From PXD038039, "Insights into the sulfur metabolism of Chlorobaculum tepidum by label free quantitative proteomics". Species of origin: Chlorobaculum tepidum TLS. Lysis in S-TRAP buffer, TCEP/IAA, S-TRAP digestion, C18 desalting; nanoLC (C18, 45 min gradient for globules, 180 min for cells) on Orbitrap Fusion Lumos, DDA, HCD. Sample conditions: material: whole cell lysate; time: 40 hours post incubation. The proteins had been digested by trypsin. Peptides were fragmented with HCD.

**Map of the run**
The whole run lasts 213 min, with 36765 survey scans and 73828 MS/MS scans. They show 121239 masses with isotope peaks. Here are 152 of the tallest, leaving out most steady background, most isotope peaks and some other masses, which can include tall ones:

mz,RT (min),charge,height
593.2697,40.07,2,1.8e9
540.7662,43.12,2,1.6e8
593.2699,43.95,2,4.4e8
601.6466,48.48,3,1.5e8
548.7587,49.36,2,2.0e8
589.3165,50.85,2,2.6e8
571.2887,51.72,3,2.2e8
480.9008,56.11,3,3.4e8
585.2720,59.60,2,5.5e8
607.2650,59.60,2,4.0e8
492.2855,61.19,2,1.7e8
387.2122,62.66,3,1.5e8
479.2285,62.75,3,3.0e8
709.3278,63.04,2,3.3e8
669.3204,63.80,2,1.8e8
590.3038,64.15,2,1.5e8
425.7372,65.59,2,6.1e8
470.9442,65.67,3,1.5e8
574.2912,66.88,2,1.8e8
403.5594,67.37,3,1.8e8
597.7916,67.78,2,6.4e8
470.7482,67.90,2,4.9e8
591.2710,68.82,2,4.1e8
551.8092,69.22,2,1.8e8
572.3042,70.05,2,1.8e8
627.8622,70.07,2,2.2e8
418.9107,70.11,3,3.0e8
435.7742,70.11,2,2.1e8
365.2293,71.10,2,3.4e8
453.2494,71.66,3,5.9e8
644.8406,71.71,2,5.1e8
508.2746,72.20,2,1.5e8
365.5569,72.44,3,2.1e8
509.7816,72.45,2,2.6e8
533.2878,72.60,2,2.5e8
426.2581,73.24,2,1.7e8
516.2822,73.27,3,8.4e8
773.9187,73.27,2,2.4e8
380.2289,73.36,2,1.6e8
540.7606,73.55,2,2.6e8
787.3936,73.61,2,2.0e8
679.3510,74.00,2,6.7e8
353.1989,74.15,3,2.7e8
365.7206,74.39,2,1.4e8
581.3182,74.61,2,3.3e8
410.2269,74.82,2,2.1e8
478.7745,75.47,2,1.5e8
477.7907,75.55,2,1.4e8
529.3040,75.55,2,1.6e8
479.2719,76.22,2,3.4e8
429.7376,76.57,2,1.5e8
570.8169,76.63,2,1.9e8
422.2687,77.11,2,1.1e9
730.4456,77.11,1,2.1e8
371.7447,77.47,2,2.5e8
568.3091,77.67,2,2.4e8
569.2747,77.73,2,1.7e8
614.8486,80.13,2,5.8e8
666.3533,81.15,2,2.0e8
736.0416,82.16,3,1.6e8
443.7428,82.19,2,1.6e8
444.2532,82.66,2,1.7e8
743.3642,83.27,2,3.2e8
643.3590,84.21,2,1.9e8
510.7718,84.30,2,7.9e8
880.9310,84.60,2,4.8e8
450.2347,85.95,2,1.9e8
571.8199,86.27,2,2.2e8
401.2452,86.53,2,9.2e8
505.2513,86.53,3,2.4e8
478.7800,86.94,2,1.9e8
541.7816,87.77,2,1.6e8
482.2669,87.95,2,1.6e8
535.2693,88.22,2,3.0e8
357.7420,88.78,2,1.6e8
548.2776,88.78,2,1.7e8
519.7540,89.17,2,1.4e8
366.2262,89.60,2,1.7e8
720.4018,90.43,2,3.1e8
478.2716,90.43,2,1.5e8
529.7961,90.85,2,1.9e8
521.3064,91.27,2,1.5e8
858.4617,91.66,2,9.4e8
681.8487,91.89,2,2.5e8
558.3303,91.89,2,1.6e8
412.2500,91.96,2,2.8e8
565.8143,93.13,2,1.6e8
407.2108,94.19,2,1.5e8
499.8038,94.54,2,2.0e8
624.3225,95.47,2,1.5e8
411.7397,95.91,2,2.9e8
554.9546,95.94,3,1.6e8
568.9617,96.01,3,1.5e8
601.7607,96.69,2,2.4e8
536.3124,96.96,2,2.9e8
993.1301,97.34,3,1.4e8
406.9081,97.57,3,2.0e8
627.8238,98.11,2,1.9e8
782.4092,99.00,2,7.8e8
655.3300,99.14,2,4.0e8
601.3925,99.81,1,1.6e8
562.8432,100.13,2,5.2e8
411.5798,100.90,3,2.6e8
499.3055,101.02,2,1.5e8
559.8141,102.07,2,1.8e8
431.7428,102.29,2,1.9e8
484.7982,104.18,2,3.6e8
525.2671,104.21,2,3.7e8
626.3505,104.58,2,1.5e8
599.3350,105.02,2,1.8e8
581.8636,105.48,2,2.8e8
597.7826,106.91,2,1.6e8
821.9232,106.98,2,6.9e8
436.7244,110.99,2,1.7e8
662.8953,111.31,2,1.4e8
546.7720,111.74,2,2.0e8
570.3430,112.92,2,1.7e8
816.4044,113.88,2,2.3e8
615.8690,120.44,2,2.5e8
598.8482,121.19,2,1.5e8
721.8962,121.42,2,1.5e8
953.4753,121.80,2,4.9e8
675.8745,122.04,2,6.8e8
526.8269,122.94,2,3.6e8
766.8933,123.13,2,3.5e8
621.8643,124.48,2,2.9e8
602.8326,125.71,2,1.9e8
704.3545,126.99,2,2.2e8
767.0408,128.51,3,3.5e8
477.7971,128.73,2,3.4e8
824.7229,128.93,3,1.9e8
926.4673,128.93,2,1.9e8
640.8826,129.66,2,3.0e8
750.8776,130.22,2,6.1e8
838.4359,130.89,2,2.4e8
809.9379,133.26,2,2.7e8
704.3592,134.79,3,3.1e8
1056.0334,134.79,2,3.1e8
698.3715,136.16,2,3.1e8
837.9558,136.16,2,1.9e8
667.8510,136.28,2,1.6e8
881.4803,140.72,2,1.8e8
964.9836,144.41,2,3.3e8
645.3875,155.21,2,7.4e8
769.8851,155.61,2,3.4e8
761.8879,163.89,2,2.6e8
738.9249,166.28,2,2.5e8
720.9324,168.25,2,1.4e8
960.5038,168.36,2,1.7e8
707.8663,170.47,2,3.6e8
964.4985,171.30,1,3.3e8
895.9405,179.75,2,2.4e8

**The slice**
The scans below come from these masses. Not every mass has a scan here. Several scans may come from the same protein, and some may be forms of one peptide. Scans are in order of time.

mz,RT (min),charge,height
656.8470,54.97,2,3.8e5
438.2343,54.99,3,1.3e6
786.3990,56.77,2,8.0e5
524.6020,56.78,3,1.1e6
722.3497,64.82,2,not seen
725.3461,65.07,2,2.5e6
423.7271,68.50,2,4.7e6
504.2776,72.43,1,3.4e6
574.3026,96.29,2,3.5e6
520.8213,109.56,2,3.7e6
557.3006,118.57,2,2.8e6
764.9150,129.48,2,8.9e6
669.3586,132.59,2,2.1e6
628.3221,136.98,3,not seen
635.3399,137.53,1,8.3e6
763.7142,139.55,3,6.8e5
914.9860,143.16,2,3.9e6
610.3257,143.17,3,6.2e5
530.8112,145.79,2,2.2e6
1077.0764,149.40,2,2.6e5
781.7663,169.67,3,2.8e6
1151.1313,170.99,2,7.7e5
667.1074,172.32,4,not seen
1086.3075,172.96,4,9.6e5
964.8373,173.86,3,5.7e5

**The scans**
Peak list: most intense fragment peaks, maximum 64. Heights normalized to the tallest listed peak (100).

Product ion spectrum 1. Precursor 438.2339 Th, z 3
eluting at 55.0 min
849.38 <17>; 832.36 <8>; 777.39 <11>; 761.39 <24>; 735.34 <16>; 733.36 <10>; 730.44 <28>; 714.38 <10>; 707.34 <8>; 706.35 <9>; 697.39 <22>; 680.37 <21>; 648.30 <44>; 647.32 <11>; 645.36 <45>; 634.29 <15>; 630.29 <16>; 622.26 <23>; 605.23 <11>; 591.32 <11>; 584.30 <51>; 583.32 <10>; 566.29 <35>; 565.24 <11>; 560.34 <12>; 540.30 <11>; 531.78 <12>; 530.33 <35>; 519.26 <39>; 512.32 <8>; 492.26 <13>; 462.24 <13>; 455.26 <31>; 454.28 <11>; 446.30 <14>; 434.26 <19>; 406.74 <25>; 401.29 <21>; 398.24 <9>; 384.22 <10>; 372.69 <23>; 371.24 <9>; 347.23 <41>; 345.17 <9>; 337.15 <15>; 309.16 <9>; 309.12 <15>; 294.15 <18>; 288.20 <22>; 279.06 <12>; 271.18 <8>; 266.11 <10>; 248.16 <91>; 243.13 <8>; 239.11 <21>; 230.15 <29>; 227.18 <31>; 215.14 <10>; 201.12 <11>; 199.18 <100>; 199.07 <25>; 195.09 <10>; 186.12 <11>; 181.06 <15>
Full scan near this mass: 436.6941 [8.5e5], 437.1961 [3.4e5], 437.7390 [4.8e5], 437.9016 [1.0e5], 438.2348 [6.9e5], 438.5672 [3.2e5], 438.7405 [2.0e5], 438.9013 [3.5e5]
Candidates, best first:
1) ESQTHGLNVVTK	99%
From: non-specific serine/threonine protein kinase (CT1526, Q8KC98)
Peaks accounted for: 199.07 b2-18, 215.14 y4-17^2, 230.15 y2-18, 248.16 y2, 347.23 y3, 384.22 int(GLNV), 434.26 y8^2, 446.30 y4, 540.30 y10-17^2, 560.34 y5, 565.24 b5-18, 583.32 y11-18^2, 622.26 b6-18, 730.44 y7, 735.34 b7-18, 849.38 b8-18
Apparently also in the isolation window: ILEGPAM(+15.99)K/2 at m/z 437.74, with 227.18 b2, 294.15 y2, 462.24 y4, 519.26 y5, 648.30 y6, 761.39 y7

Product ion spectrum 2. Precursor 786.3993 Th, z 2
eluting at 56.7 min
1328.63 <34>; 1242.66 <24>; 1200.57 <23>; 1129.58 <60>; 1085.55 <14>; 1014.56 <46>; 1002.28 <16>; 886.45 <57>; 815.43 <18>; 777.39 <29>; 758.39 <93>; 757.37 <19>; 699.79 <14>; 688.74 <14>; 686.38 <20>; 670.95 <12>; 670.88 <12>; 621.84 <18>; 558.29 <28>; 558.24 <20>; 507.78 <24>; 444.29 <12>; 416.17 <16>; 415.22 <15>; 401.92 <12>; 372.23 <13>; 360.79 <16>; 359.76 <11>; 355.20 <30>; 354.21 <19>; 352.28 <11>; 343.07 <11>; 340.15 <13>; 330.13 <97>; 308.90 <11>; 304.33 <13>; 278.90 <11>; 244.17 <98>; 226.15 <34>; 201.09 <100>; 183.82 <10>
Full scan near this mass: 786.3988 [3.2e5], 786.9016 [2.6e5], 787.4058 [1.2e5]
Candidates, best first:
1) EAELEIDDPKERK	90%
From: non-specific serine/threonine protein kinase (CT1526, Q8KC98)
Peaks accounted for: 201.09 b2, 330.13 b3, 355.20 int(PKE), 621.84 y10^2, 777.39 parent-18^2, 1129.58 y9, 1242.66 y10

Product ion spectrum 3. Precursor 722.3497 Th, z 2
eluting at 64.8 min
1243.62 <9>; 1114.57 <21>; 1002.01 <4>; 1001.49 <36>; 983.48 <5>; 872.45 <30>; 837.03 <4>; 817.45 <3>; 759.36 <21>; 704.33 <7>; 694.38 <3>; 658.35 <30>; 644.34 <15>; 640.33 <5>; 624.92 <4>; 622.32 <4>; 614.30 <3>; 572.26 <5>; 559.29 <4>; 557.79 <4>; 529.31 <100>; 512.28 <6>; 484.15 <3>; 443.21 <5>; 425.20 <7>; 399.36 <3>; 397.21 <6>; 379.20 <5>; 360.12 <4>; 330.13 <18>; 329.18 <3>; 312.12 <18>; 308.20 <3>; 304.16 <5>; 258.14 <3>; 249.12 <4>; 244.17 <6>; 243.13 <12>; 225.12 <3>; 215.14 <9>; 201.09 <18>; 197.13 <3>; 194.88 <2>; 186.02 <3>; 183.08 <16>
Relative to scan 2, this peptide measures about 128.10 Da lighter. Recurring here: scan 2's b2 and b3. Shifted by that mass, divided by the ion's charge: that scan's y9 to 1001.49 (y8 here), y10 to 1114.57 (y9 here), y10^2 to 557.79 (y9^2 here).
Candidates, best first:
1) EAELEIDDPKER	99%
From: non-specific serine/threonine protein kinase (CT1526, Q8KC98)
Peaks accounted for: 183.08 b2-18, 201.09 b2, 215.14 int(EL-28), 225.12 int(EL-18), 243.13 int(EL), 258.14 int(KE), 304.16 y2, 312.12 b3-18, 330.13 b3, 425.20 b4-18, 443.21 b4, 512.28 y4-17, 529.31 y4, 557.79 y9^2, 572.26 b5, 622.32 y10^2, 644.34 y5, 759.36 y6, 872.45 y7, 983.48 y8-18, 1001.49 y8, 1114.57 y9, 1243.62 y10

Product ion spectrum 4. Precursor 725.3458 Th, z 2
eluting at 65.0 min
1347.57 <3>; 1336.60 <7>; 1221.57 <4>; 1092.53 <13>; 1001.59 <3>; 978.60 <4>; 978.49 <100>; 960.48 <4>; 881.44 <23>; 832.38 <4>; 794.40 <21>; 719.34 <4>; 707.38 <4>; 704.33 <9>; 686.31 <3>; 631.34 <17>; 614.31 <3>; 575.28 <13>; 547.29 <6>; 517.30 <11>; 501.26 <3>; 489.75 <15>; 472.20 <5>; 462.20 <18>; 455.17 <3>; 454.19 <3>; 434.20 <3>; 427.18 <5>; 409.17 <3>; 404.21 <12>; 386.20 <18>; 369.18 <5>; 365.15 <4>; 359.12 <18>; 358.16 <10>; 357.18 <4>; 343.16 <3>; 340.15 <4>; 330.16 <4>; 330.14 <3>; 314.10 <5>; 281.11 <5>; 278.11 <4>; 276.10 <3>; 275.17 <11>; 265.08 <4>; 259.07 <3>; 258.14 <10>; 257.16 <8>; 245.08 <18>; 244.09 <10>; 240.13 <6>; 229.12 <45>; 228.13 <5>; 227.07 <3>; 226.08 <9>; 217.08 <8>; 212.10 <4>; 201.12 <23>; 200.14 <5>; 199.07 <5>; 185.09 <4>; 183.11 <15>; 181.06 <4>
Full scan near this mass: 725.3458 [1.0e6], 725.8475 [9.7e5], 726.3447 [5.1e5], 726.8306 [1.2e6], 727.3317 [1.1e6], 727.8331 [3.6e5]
Candidates, best first:
1) IDENPSYNIEQK	99%
From: non-specific serine/threonine protein kinase (CT1526, Q8KC98)
Peaks accounted for: 185.09 int(PS), 200.14 int(NI-28), 201.12 a2, 212.10 int(NP), 217.08 int(DE-28), 226.08 int(EN-18), 227.07 int(DE-18), 228.13 int(NI), 229.12 b2, 244.09 int(EN), 245.08 int(DE), 257.16 y2-18, 258.14 y2-17, 275.17 y2, 278.11 int(YN), 330.16 a3, 340.15 b3-18, 357.18 int(NIE), 358.16 b3, 359.12 int(DEN), 365.15 int(SYN), 386.20 y3-18, 404.21 y3, 454.19 b4-18, 455.17 b4-17, 462.20 int(NPSY), 472.20 b4, 489.75 y8^2, 517.30 y4, 575.28 int(PSYNI), 614.31 y5-17, 631.34 y5, 704.33 int(PSYNIE), 794.40 y6, 881.44 y7, 960.48 y8-18, 978.49 y8, 1092.53 y9, 1221.57 y10, 1336.60 y11

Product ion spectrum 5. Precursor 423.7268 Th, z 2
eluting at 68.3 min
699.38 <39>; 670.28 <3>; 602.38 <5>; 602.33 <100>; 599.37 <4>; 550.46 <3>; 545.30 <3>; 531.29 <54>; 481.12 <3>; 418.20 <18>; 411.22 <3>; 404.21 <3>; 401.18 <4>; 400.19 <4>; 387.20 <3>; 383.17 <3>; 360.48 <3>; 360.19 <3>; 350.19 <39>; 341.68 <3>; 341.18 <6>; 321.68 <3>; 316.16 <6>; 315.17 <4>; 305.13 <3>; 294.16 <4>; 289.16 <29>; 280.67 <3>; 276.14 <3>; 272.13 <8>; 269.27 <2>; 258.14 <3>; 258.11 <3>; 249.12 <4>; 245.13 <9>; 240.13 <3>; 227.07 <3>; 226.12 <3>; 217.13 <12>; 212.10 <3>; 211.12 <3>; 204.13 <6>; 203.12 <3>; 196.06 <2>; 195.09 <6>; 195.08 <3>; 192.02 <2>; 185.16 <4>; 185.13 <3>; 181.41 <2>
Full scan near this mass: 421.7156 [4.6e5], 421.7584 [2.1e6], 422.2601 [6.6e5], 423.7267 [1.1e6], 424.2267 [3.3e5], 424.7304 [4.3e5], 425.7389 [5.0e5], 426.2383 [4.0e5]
Candidates, best first:
1) FPAIENR	99%
From: non-specific serine/threonine protein kinase (CT1526, Q8KC98)
Peaks accounted for: 185.13 int(AI), 217.13 a2, 245.13 b2, 272.13 y2-17, 289.16 y2, 316.16 b3, 341.68 y6-17^2, 350.19 y6^2, 400.19 y3-18, 401.18 y3-17, 411.22 int(PAIE), 418.20 y3, 531.29 y4, 602.33 y5, 699.38 y6

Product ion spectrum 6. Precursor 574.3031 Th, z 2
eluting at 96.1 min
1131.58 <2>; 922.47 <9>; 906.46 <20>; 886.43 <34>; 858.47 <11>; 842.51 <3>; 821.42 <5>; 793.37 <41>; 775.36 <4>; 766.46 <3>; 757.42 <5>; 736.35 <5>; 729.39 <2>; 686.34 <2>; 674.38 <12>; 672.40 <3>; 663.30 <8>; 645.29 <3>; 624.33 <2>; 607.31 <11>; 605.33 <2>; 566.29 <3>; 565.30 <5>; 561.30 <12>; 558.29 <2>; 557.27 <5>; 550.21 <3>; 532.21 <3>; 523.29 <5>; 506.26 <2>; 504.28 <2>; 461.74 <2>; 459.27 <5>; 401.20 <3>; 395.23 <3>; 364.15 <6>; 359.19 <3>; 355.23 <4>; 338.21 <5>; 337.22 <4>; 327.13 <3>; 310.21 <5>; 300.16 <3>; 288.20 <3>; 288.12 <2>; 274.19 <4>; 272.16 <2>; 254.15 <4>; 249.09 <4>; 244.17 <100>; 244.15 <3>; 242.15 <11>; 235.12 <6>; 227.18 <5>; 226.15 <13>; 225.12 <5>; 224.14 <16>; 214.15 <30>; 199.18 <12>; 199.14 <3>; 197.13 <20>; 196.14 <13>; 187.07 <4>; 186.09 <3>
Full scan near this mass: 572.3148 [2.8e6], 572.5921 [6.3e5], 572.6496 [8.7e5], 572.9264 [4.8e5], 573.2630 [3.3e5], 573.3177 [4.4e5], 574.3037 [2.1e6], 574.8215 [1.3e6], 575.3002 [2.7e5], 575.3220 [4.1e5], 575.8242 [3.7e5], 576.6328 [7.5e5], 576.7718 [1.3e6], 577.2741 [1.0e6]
Candidates, best first:
1) QLIGETFDPK	99%
From: non-specific serine/threonine protein kinase (CT1526, Q8KC98)
Peaks accounted for: 187.07 int(GE), 214.15 a2, 224.14 b2-18, 225.12 b2-17, 226.15 y2-18, 242.15 b2, 244.17 y2, 288.12 int(GET), 300.16 int(IGE), 337.22 b3-18, 338.21 b3-17, 355.23 b3, 359.19 y3, 364.15 int(TFD), 395.23 b4-17, 401.20 int(IGET), 506.26 y4, 523.29 b5-18, 565.30 parent-18^2, 607.31 y5, 624.33 b6-18, 736.35 y6, 775.36 y7-18, 793.37 y7, 886.43 b8-18, 906.46 y8
Apparently also in the isolation window: LLTM(+15.99)LGTEVR/2 at m/z 574.82, with 227.18 b2, 274.19 y2, 504.28 y4, 561.30 y5, 674.38 y6, 821.42 y7, 922.47 y8

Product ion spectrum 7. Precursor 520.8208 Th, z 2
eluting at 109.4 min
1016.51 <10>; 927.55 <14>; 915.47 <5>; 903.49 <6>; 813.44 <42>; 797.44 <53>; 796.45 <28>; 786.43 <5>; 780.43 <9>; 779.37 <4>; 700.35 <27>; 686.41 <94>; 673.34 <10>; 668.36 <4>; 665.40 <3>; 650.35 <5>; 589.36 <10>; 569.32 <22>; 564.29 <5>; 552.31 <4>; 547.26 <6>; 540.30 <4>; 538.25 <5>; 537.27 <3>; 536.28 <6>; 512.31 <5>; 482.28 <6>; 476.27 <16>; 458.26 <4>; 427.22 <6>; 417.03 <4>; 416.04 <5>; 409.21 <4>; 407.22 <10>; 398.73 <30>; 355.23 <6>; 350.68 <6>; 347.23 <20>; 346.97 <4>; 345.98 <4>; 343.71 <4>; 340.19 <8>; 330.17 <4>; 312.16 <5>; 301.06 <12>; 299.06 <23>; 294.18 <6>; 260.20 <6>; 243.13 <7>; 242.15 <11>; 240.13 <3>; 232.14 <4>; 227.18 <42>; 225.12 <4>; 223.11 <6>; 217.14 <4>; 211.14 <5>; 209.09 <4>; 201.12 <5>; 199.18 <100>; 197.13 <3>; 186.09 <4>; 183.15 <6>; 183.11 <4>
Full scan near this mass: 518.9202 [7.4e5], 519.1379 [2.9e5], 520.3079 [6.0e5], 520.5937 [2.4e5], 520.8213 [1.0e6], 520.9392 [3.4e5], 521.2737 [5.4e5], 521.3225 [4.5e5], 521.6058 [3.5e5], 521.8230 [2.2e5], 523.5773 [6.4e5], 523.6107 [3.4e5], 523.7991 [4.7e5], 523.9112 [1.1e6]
Candidates, best first:
1) IIQPLESLK	99%
From: non-specific serine/threonine protein kinase (CT1526, Q8KC98)
Peaks accounted for: 183.11 int(SL-18), 183.15 int(PL-28), 199.18 a2, 201.12 int(SL), 211.14 int(PL), 225.12 int(LE-18), 227.18 b2, 242.15 int(IQ), 243.13 int(LE), 260.20 y2, 312.16 int(LES-18), 330.17 int(LES), 340.19 int(PLE), 343.71 y6^2, 347.23 y3, 355.23 b3, 398.73 y7-18^2, 427.22 int(PLES), 458.26 y4-18, 476.27 y4, 512.31 parent-17^2, 540.30 int(PLESL), 589.36 y5, 686.41 y6, 796.45 y7-18, 797.44 y7-17, 927.55 y8
Apparently also in the isolation window: STVGTVTEIHDFVR/3 at m/z 520.94, with 536.28 y4, 673.34 y5, 786.43 y6, 915.47 y7, 1016.51 y8

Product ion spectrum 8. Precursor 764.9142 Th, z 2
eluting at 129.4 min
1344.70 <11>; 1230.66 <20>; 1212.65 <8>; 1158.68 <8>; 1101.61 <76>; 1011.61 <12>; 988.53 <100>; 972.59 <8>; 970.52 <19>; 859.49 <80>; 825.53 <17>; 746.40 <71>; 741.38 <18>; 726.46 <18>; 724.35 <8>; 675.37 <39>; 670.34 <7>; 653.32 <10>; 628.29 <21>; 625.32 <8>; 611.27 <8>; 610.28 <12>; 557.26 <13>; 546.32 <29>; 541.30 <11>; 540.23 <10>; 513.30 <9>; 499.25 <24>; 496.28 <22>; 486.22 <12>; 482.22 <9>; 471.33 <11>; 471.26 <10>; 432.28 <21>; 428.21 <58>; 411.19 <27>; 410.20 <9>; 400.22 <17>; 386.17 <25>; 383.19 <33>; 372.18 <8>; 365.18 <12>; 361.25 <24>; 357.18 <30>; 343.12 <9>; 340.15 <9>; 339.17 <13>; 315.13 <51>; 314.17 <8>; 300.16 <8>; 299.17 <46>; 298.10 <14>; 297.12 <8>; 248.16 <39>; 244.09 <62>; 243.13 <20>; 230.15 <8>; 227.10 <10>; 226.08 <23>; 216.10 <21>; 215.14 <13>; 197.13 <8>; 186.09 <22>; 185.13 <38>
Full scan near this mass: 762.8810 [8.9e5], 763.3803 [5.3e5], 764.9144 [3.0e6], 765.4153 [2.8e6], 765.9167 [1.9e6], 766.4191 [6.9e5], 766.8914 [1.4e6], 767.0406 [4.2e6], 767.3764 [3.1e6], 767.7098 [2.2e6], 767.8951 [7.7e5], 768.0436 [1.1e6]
Candidates, best first:
1) LANELELAENAITK	99%
From: non-specific serine/threonine protein kinase (CT1526, Q8KC98)
Peaks accounted for: 185.13 b2, 186.09 int(AN), 197.13 int(IT-18), 215.14 int(IT), 216.10 int(NE-28), 226.08 int(NE-18), 230.15 y2-18, 243.13 int(EL), 244.09 int(NE), 248.16 y2, 297.12 int(ANE-18), 299.17 b3, 314.17 int(ELA), 315.13 int(ANE), 339.17 int(NEL-18), 357.18 int(NEL), 361.25 y3, 372.18 int(ELE), 386.17 int(AENA), 400.22 a4, 410.20 b4-18, 411.19 b4-17, 428.21 b4, 432.28 y4, 486.22 int(NELE), 513.30 a5, 541.30 b5, 546.32 y5, 653.32 b6-17, 670.34 b6, 675.37 y6, 746.40 y7, 859.49 y8, 970.52 y9-18, 988.53 y9, 1101.61 y10, 1212.65 y11-18, 1230.66 y11, 1344.70 y12

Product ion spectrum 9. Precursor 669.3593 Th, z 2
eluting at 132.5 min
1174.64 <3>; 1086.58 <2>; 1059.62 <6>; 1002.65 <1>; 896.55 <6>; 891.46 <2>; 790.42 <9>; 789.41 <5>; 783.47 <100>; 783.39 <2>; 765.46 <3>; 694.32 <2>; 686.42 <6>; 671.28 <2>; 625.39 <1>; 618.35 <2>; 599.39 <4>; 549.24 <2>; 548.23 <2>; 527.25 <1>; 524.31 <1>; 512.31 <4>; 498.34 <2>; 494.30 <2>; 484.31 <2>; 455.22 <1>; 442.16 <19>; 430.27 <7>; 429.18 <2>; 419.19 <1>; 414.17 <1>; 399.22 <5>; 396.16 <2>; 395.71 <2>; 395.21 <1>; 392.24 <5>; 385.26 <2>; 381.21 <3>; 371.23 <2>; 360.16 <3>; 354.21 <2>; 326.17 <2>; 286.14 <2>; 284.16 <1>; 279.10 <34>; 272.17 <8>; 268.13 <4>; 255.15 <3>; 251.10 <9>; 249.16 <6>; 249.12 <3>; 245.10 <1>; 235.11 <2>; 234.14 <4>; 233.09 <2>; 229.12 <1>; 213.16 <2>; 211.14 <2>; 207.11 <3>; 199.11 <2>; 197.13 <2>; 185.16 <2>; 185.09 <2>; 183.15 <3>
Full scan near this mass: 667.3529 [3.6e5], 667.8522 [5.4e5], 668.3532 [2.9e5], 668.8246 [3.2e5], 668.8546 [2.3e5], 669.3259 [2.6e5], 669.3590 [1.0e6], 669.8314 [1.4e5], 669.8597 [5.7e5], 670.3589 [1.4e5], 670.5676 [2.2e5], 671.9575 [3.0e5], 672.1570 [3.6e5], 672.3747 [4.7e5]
Candidates, best first:
1) YDYLPSTIIPR	99%
From: non-specific serine/threonine protein kinase (CT1526, Q8KC98)
Peaks accounted for: 183.15 int(LP-28), 185.09 int(PS), 211.14 int(LP), 251.10 a2, 255.15 y2-17, 268.13 int(PST-18), 272.17 y2, 279.10 b2, 286.14 int(PST), 385.26 y3, 392.24 y7^2, 399.22 int(LPST), 414.17 a3, 442.16 b3, 498.34 y4, 512.31 int(PSTII), 599.39 y5, 686.42 y6, 765.46 y7-18, 783.47 y7, 896.55 y8, 1059.62 y9, 1174.64 y10

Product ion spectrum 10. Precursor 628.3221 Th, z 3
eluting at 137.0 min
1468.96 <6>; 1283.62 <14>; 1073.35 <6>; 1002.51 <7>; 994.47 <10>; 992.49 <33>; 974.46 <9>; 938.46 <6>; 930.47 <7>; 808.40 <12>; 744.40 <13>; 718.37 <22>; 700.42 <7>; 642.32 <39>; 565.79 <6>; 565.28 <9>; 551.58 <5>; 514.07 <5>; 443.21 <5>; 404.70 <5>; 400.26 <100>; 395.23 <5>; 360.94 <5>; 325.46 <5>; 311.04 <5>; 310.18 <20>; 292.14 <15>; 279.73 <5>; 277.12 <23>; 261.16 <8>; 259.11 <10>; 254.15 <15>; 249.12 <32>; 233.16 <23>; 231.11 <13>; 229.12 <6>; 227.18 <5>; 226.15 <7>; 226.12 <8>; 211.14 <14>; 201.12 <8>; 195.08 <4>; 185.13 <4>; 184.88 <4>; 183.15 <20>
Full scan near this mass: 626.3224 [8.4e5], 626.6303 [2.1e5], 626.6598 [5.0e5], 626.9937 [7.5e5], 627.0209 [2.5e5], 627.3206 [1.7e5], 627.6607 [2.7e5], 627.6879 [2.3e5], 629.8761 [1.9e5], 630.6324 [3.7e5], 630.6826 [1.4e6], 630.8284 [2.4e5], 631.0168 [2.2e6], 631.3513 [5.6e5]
Candidates, best first:
1) EFIPLPGHPDELVEYK	90%
From: non-specific serine/threonine protein kinase (CT1526, Q8KC98)
Peaks accounted for: 249.12 a2, 259.11 b2-18, 277.12 b2, 292.14 int(PGH), 310.18 y2, 565.28 y9^2, 642.32 y11^2, 992.49 y8, 1283.62 y11

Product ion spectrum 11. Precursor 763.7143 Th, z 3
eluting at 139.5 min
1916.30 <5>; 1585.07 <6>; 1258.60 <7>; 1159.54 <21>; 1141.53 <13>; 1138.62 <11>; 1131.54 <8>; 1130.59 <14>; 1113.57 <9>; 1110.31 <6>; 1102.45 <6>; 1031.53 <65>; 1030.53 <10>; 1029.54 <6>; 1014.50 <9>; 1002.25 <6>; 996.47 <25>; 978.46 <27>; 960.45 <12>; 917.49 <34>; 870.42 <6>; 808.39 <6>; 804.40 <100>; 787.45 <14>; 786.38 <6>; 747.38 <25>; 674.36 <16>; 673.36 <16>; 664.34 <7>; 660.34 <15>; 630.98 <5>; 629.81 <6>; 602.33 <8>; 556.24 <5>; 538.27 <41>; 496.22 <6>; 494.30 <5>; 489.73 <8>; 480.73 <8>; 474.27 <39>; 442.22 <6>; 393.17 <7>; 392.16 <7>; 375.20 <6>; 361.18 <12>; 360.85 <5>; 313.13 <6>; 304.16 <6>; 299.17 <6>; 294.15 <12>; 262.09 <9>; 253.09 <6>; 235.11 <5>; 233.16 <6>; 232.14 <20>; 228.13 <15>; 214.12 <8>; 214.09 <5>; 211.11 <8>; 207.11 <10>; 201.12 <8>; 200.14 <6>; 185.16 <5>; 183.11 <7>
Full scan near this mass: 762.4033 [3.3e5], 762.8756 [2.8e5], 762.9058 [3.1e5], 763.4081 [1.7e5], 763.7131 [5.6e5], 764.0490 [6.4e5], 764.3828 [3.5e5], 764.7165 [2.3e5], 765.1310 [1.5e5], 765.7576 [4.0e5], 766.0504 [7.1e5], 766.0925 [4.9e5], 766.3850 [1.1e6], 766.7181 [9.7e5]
Candidates, best first:
1) VQALHDSGSTYVNLGSWIEGR	99%
From: Calcineurin-like phosphoesterase domain-containing protein (CT1989, Q8KB09)
Peaks accounted for: 200.14 a2, 211.11 b2-17, 214.12 int(VN), 228.13 b2, 232.14 y2, 253.09 int(HD), 299.17 b3, 361.18 y3, 474.27 y4, 489.73 b10-18^2, 629.81 b12^2, 660.34 y5, 664.34 b6, 747.38 y6, 804.40 y7, 808.39 b8, 917.49 y8, 978.46 b10-18, 996.47 b10, 1014.50 y9-17, 1031.53 y9, 1113.57 y10-17, 1130.59 y10, 1131.54 a11, 1141.53 b11-18, 1159.54 b11, 1258.60 b12

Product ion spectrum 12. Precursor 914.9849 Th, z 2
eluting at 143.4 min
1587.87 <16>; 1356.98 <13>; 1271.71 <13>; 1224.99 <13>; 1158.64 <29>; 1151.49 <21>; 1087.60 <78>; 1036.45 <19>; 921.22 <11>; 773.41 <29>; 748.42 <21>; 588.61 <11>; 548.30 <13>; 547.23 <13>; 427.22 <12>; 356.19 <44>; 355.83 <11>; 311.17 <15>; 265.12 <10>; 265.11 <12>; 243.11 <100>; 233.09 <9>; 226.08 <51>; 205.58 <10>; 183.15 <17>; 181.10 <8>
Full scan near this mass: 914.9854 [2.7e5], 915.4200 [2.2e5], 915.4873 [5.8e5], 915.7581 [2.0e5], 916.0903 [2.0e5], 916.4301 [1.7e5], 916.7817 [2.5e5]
Candidates, best first:
1) NQISDIAPLESLNSLSK	90%
From: non-specific serine/threonine protein kinase (CT1526, Q8KC98)
Peaks accounted for: 226.08 b2-17, 243.11 b2, 356.19 b3, 427.22 int(PLES), 548.30 y5, 748.42 y7, 1087.60 y10, 1158.64 y11, 1271.71 y12

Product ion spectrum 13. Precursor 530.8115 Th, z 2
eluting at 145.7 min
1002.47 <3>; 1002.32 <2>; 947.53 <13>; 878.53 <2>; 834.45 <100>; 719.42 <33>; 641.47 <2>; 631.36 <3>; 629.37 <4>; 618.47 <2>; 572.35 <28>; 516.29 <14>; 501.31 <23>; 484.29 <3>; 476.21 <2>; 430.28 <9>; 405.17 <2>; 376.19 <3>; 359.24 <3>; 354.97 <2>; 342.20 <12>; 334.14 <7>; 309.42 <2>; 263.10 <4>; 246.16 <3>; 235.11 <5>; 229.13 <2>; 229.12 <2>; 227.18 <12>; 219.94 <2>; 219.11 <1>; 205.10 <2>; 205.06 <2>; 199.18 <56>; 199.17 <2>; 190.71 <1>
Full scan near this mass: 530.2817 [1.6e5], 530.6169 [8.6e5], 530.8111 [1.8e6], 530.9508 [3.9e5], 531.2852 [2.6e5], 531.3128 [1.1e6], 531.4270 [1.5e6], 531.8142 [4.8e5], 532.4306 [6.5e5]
Candidates, best first:
1) LLDFAAALAR	99%
From: Calcineurin-like phosphoesterase domain-containing protein (CT1989, Q8KB09)
Peaks accounted for: 199.18 a2, 219.11 int(FA), 227.18 b2, 229.12 int(LD), 229.13 y2-17, 235.11 int(DF-28), 246.16 y2, 263.10 int(DF), 334.14 int(DFA), 342.20 b3, 359.24 y3, 376.19 int(LDF), 405.17 int(DFAA), 430.28 y4, 484.29 y5-17, 501.31 y5, 572.35 y6, 719.42 y7, 834.45 y8, 947.53 y9

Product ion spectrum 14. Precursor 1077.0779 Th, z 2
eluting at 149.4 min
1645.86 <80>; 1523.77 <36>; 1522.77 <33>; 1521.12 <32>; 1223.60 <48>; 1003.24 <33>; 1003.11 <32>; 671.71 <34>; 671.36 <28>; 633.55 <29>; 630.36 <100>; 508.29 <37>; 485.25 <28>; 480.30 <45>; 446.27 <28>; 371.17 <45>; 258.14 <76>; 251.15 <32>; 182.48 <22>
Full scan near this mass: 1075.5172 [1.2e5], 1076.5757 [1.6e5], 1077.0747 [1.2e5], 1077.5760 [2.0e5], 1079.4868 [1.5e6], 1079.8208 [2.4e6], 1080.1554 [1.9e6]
Candidates, best first:
1) SAVLHPDSIYGTPLAPSWIK selected as M+1	60%
2) something else	40%
From: non-specific serine/threonine protein kinase (CT1526, Q8KC98), if the peptide is right
Peaks accounted for: 251.15 int(LH), 258.14 b3, 371.17 int(PSW), 446.27 y3, 480.30 a5, 508.29 b5, 630.36 y5, 1223.60 b12-18, 1522.77 b15, 1523.77 b15 13C

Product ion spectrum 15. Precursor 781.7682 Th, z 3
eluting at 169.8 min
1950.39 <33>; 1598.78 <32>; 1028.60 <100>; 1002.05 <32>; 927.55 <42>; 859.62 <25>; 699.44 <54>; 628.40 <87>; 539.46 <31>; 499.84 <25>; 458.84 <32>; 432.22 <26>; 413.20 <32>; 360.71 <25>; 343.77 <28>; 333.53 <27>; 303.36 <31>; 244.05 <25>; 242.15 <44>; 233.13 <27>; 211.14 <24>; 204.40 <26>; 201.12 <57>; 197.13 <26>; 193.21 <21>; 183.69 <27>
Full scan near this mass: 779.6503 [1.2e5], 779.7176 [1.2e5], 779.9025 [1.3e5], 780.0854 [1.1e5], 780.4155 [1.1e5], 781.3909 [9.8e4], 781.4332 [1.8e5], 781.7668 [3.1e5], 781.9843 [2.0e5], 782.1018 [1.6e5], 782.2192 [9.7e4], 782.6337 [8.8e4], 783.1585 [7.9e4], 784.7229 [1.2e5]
Candidates, best first:
1) SLTELQLSSNQITDIAPLASLK selected as M+1	60%
2) something else	40%
From: non-specific serine/threonine protein kinase (CT1526, Q8KC98), if the peptide is right
Peaks accounted for: 201.12 b2, 413.20 b4-18, 628.40 y6, 699.44 y7, 927.55 y9, 1028.60 y10

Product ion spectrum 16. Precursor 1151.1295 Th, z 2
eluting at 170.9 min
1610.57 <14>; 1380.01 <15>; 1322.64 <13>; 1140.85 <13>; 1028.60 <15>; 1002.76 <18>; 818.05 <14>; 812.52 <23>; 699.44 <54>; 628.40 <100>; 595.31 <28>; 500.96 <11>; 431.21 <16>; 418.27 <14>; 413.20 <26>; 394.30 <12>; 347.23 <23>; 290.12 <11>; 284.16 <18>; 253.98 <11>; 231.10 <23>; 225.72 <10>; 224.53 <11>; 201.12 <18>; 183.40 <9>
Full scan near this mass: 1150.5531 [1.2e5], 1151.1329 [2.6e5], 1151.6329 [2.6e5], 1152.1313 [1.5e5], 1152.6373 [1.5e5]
Candidates, best first:
1) SLTELSLSSNQITDIAPLASLK	90%
From: non-specific serine/threonine protein kinase (CT1526, Q8KC98)
Peaks accounted for: 201.12 b2, 231.10 int(TE), 284.16 b3-18, 347.23 y3, 413.20 b4-18, 418.27 y4, 431.21 b4, 628.40 y6, 699.44 y7, 812.52 y8, 1028.60 y10

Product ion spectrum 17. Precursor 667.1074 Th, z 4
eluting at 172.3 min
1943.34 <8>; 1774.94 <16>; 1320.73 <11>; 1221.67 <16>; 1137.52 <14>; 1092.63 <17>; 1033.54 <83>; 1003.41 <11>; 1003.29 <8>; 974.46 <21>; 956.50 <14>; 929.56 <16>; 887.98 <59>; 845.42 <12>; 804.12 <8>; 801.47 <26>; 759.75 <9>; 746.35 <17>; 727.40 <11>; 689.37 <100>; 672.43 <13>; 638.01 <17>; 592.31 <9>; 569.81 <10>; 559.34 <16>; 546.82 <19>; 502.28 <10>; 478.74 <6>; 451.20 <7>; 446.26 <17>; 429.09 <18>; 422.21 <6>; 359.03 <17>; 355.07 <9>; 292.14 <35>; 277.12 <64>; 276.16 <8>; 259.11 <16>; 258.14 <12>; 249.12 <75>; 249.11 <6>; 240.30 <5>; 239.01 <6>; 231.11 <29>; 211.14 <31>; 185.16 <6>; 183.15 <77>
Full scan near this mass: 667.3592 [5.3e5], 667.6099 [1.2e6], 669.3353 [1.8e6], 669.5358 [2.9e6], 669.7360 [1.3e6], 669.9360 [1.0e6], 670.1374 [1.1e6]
Relative to scan 10, this peptide measures about 782.46 Da heavier. Shared peaks include scan 10's b2. Moved by the same mass, divided by the ion's charge: that scan's y2 to 1092.63 (y9 here), y8 to 1774.94 (y15 here), y9^2 to 956.50 (y16^2 here), y11^2 to 1033.54 (y18^2 here).
Candidates, best first:
1) EFIPLPGHPDELVEYKELLGLEK	99%
From: non-specific serine/threonine protein kinase (CT1526, Q8KC98)
Peaks accounted for: 183.15 int(IP-28), 211.14 int(IP), 249.12 a2, 258.14 y2-18, 259.11 b2-18, 276.16 y2, 277.12 b2, 292.14 int(PGH), 446.26 y4, 502.28 int(PLPGH), 546.82 y9^2, 559.34 y5, 569.81 y20^4, 592.31 y15^3, 638.01 y16^3, 672.43 y6, 689.37 y18^3, 801.47 y7, 887.98 y15^2, 929.56 y8, 956.50 y16^2, 1033.54 y18^2, 1092.63 y9, 1221.67 y10, 1320.73 y11, 1774.94 y15

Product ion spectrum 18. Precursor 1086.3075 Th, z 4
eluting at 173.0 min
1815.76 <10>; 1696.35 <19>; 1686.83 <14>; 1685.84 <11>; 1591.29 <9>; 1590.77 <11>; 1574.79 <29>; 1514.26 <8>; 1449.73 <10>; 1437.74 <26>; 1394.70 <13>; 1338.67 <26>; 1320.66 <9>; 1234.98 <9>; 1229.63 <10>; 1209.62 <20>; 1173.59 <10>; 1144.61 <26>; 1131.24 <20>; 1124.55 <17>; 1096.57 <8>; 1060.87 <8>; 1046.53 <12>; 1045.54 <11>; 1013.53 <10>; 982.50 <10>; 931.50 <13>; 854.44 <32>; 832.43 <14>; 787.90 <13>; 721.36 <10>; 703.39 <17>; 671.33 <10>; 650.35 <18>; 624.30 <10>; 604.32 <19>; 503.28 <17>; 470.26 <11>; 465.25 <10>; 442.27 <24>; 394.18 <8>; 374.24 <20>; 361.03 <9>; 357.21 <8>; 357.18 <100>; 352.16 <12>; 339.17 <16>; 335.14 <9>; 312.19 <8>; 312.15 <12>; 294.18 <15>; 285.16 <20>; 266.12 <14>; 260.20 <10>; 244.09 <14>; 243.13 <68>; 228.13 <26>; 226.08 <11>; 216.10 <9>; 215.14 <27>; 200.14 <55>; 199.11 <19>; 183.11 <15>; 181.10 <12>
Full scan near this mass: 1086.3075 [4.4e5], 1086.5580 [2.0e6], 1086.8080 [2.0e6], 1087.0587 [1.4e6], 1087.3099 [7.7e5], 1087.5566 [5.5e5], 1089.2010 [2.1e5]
Candidates, best first:
1) LENIGNPTIPIHQQVEVNVSQETVQHVENLQGFFENLK	90%
From: non-specific serine/threonine protein kinase (CT1526, Q8KC98)
Peaks accounted for: 181.10 int(PT-18), 199.11 int(PT), 200.14 int(NI-28), 215.14 a2, 216.10 int(SQ), 226.08 int(EN-18), 228.13 int(NI), 243.13 b2, 244.09 int(EN), 260.20 y2, 266.12 int(HQ), 285.16 int(NIG), 294.18 int(PTI-18), 312.19 int(PTI), 339.17 b3-18, 352.16 int(GFF), 357.18 b3, 357.21 y3-17, 374.24 y3, 394.18 int(HQQ), 442.27 a4, 470.26 b4, 503.28 y4, 604.32 int(PIHQQ), 624.30 b6-17, 650.35 y5, 703.39 int(PIHQQV), 721.36 b7-17, 787.90 y13^2, 854.44 y7, 982.50 y8, 1060.87 y27^3, 1173.59 y20^2, 1209.62 y10, 1338.67 y11, 1437.74 y12, 1449.73 y25-17^2, 1574.79 y13, 1590.77 y27^2, 1685.84 y14-17

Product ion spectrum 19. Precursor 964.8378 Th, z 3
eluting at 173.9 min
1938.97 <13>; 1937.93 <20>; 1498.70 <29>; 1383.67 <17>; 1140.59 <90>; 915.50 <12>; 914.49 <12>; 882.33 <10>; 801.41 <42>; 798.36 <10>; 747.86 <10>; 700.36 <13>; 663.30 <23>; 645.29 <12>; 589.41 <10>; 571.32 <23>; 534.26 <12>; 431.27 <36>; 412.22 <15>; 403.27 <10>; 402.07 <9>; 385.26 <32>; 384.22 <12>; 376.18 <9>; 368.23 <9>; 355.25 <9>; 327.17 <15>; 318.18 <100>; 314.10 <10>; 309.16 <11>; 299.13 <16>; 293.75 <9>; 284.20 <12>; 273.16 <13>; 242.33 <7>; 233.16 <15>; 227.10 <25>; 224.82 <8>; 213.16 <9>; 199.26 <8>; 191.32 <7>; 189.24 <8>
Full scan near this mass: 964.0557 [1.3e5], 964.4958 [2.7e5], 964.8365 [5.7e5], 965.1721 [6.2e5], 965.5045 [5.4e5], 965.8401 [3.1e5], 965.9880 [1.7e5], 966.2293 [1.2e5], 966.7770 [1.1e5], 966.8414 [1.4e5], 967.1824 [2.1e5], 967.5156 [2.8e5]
Candidates, best first:
1) GLFIIPSNLPTQIDNEPEITEGEPLR	90%
From: non-specific serine/threonine protein kinase (CT1526, Q8KC98)
Peaks accounted for: 227.10 int(EP), 299.13 int(PSN), 309.16 int(PTQ-18), 318.18 b3, 327.17 int(PTQ), 368.23 y3-17, 385.26 y3, 403.27 a4, 412.22 int(IPSN), 431.27 b4, 571.32 y5, 700.36 y6, 801.41 y7, 914.49 y8, 915.50 y8 13C, 1140.59 y10, 1383.67 y12, 1498.70 y13, 1937.93 y17

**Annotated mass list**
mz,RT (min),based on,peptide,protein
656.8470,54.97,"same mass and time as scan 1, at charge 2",ESQTHGLNVVTK,non-specific serine/threonine protein kinase (Q8KC98)
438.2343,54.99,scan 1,ESQTHGLNVVTK,non-specific serine/threonine protein kinase (Q8KC98)
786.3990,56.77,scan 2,EAELEIDDPKERK,non-specific serine/threonine protein kinase (Q8KC98)
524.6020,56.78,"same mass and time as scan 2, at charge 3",EAELEIDDPKERK,non-specific serine/threonine protein kinase (Q8KC98)
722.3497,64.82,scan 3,EAELEIDDPKER,non-specific serine/threonine protein kinase (Q8KC98)
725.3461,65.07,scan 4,IDENPSYNIEQK,non-specific serine/threonine protein kinase (Q8KC98)
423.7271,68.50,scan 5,FPAIENR,non-specific serine/threonine protein kinase (Q8KC98)
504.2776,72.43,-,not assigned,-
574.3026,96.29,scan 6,QLIGETFDPK,non-specific serine/threonine protein kinase (Q8KC98)
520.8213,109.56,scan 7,IIQPLESLK,non-specific serine/threonine protein kinase (Q8KC98)
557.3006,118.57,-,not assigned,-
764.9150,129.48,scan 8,LANELELAENAITK,non-specific serine/threonine protein kinase (Q8KC98)
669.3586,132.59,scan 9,YDYLPSTIIPR,non-specific serine/threonine protein kinase (Q8KC98)
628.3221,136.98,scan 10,EFIPLPGHPDELVEYK,non-specific serine/threonine protein kinase (Q8KC98)
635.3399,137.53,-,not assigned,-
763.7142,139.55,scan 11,VQALHDSGSTYVNLGSWIEGR,Calcineurin-like phosphoesterase domain-containing protein (Q8KB09)
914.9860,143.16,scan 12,NQISDIAPLESLNSLSK,non-specific serine/threonine protein kinase (Q8KC98)
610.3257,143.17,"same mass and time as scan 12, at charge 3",NQISDIAPLESLNSLSK,non-specific serine/threonine protein kinase (Q8KC98)
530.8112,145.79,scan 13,LLDFAAALAR,Calcineurin-like phosphoesterase domain-containing protein (Q8KB09)
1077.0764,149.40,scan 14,SAVLHPDSIYGTPLAPSWIK selected as M+1 (uncertain),"non-specific serine/threonine protein kinase (Q8KC98), if the peptide is right"
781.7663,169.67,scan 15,SLTELQLSSNQITDIAPLASLK selected as M+1 (uncertain),"non-specific serine/threonine protein kinase (Q8KC98), if the peptide is right"
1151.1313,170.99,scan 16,SLTELSLSSNQITDIAPLASLK,non-specific serine/threonine protein kinase (Q8KC98)
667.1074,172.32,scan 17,EFIPLPGHPDELVEYKELLGLEK,non-specific serine/threonine protein kinase (Q8KC98)
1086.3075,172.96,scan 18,LENIGNPTIPIHQQVEVNVSQETVQHVENLQGFFENLK,non-specific serine/threonine protein kinase (Q8KC98)
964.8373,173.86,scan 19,GLFIIPSNLPTQIDNEPEITEGEPLR,non-specific serine/threonine protein kinase (Q8KC98)

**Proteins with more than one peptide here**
- Scans 1, 2, 3, 4, 5, 6, 7, 8, 9, 10, 12, 16, 17, 18 and 19: 15 peptides of non-specific serine/threonine protein kinase (CT1526, Q8KC98). These scans cover residues 55-63, 174-195, 271-287, 471-492, 571-582, 588-594, 772-797, 802-812, 890-912, 955-992, 998-1010 and 1012-1025 of its 1102 residues. Scans 14 and 15 may belong here too.
- Scans 11 and 13: 2 peptides of Calcineurin-like phosphoesterase domain-containing protein (CT1989, Q8KB09). These scans cover residues 181-190 and 207-227 of its 243 residues.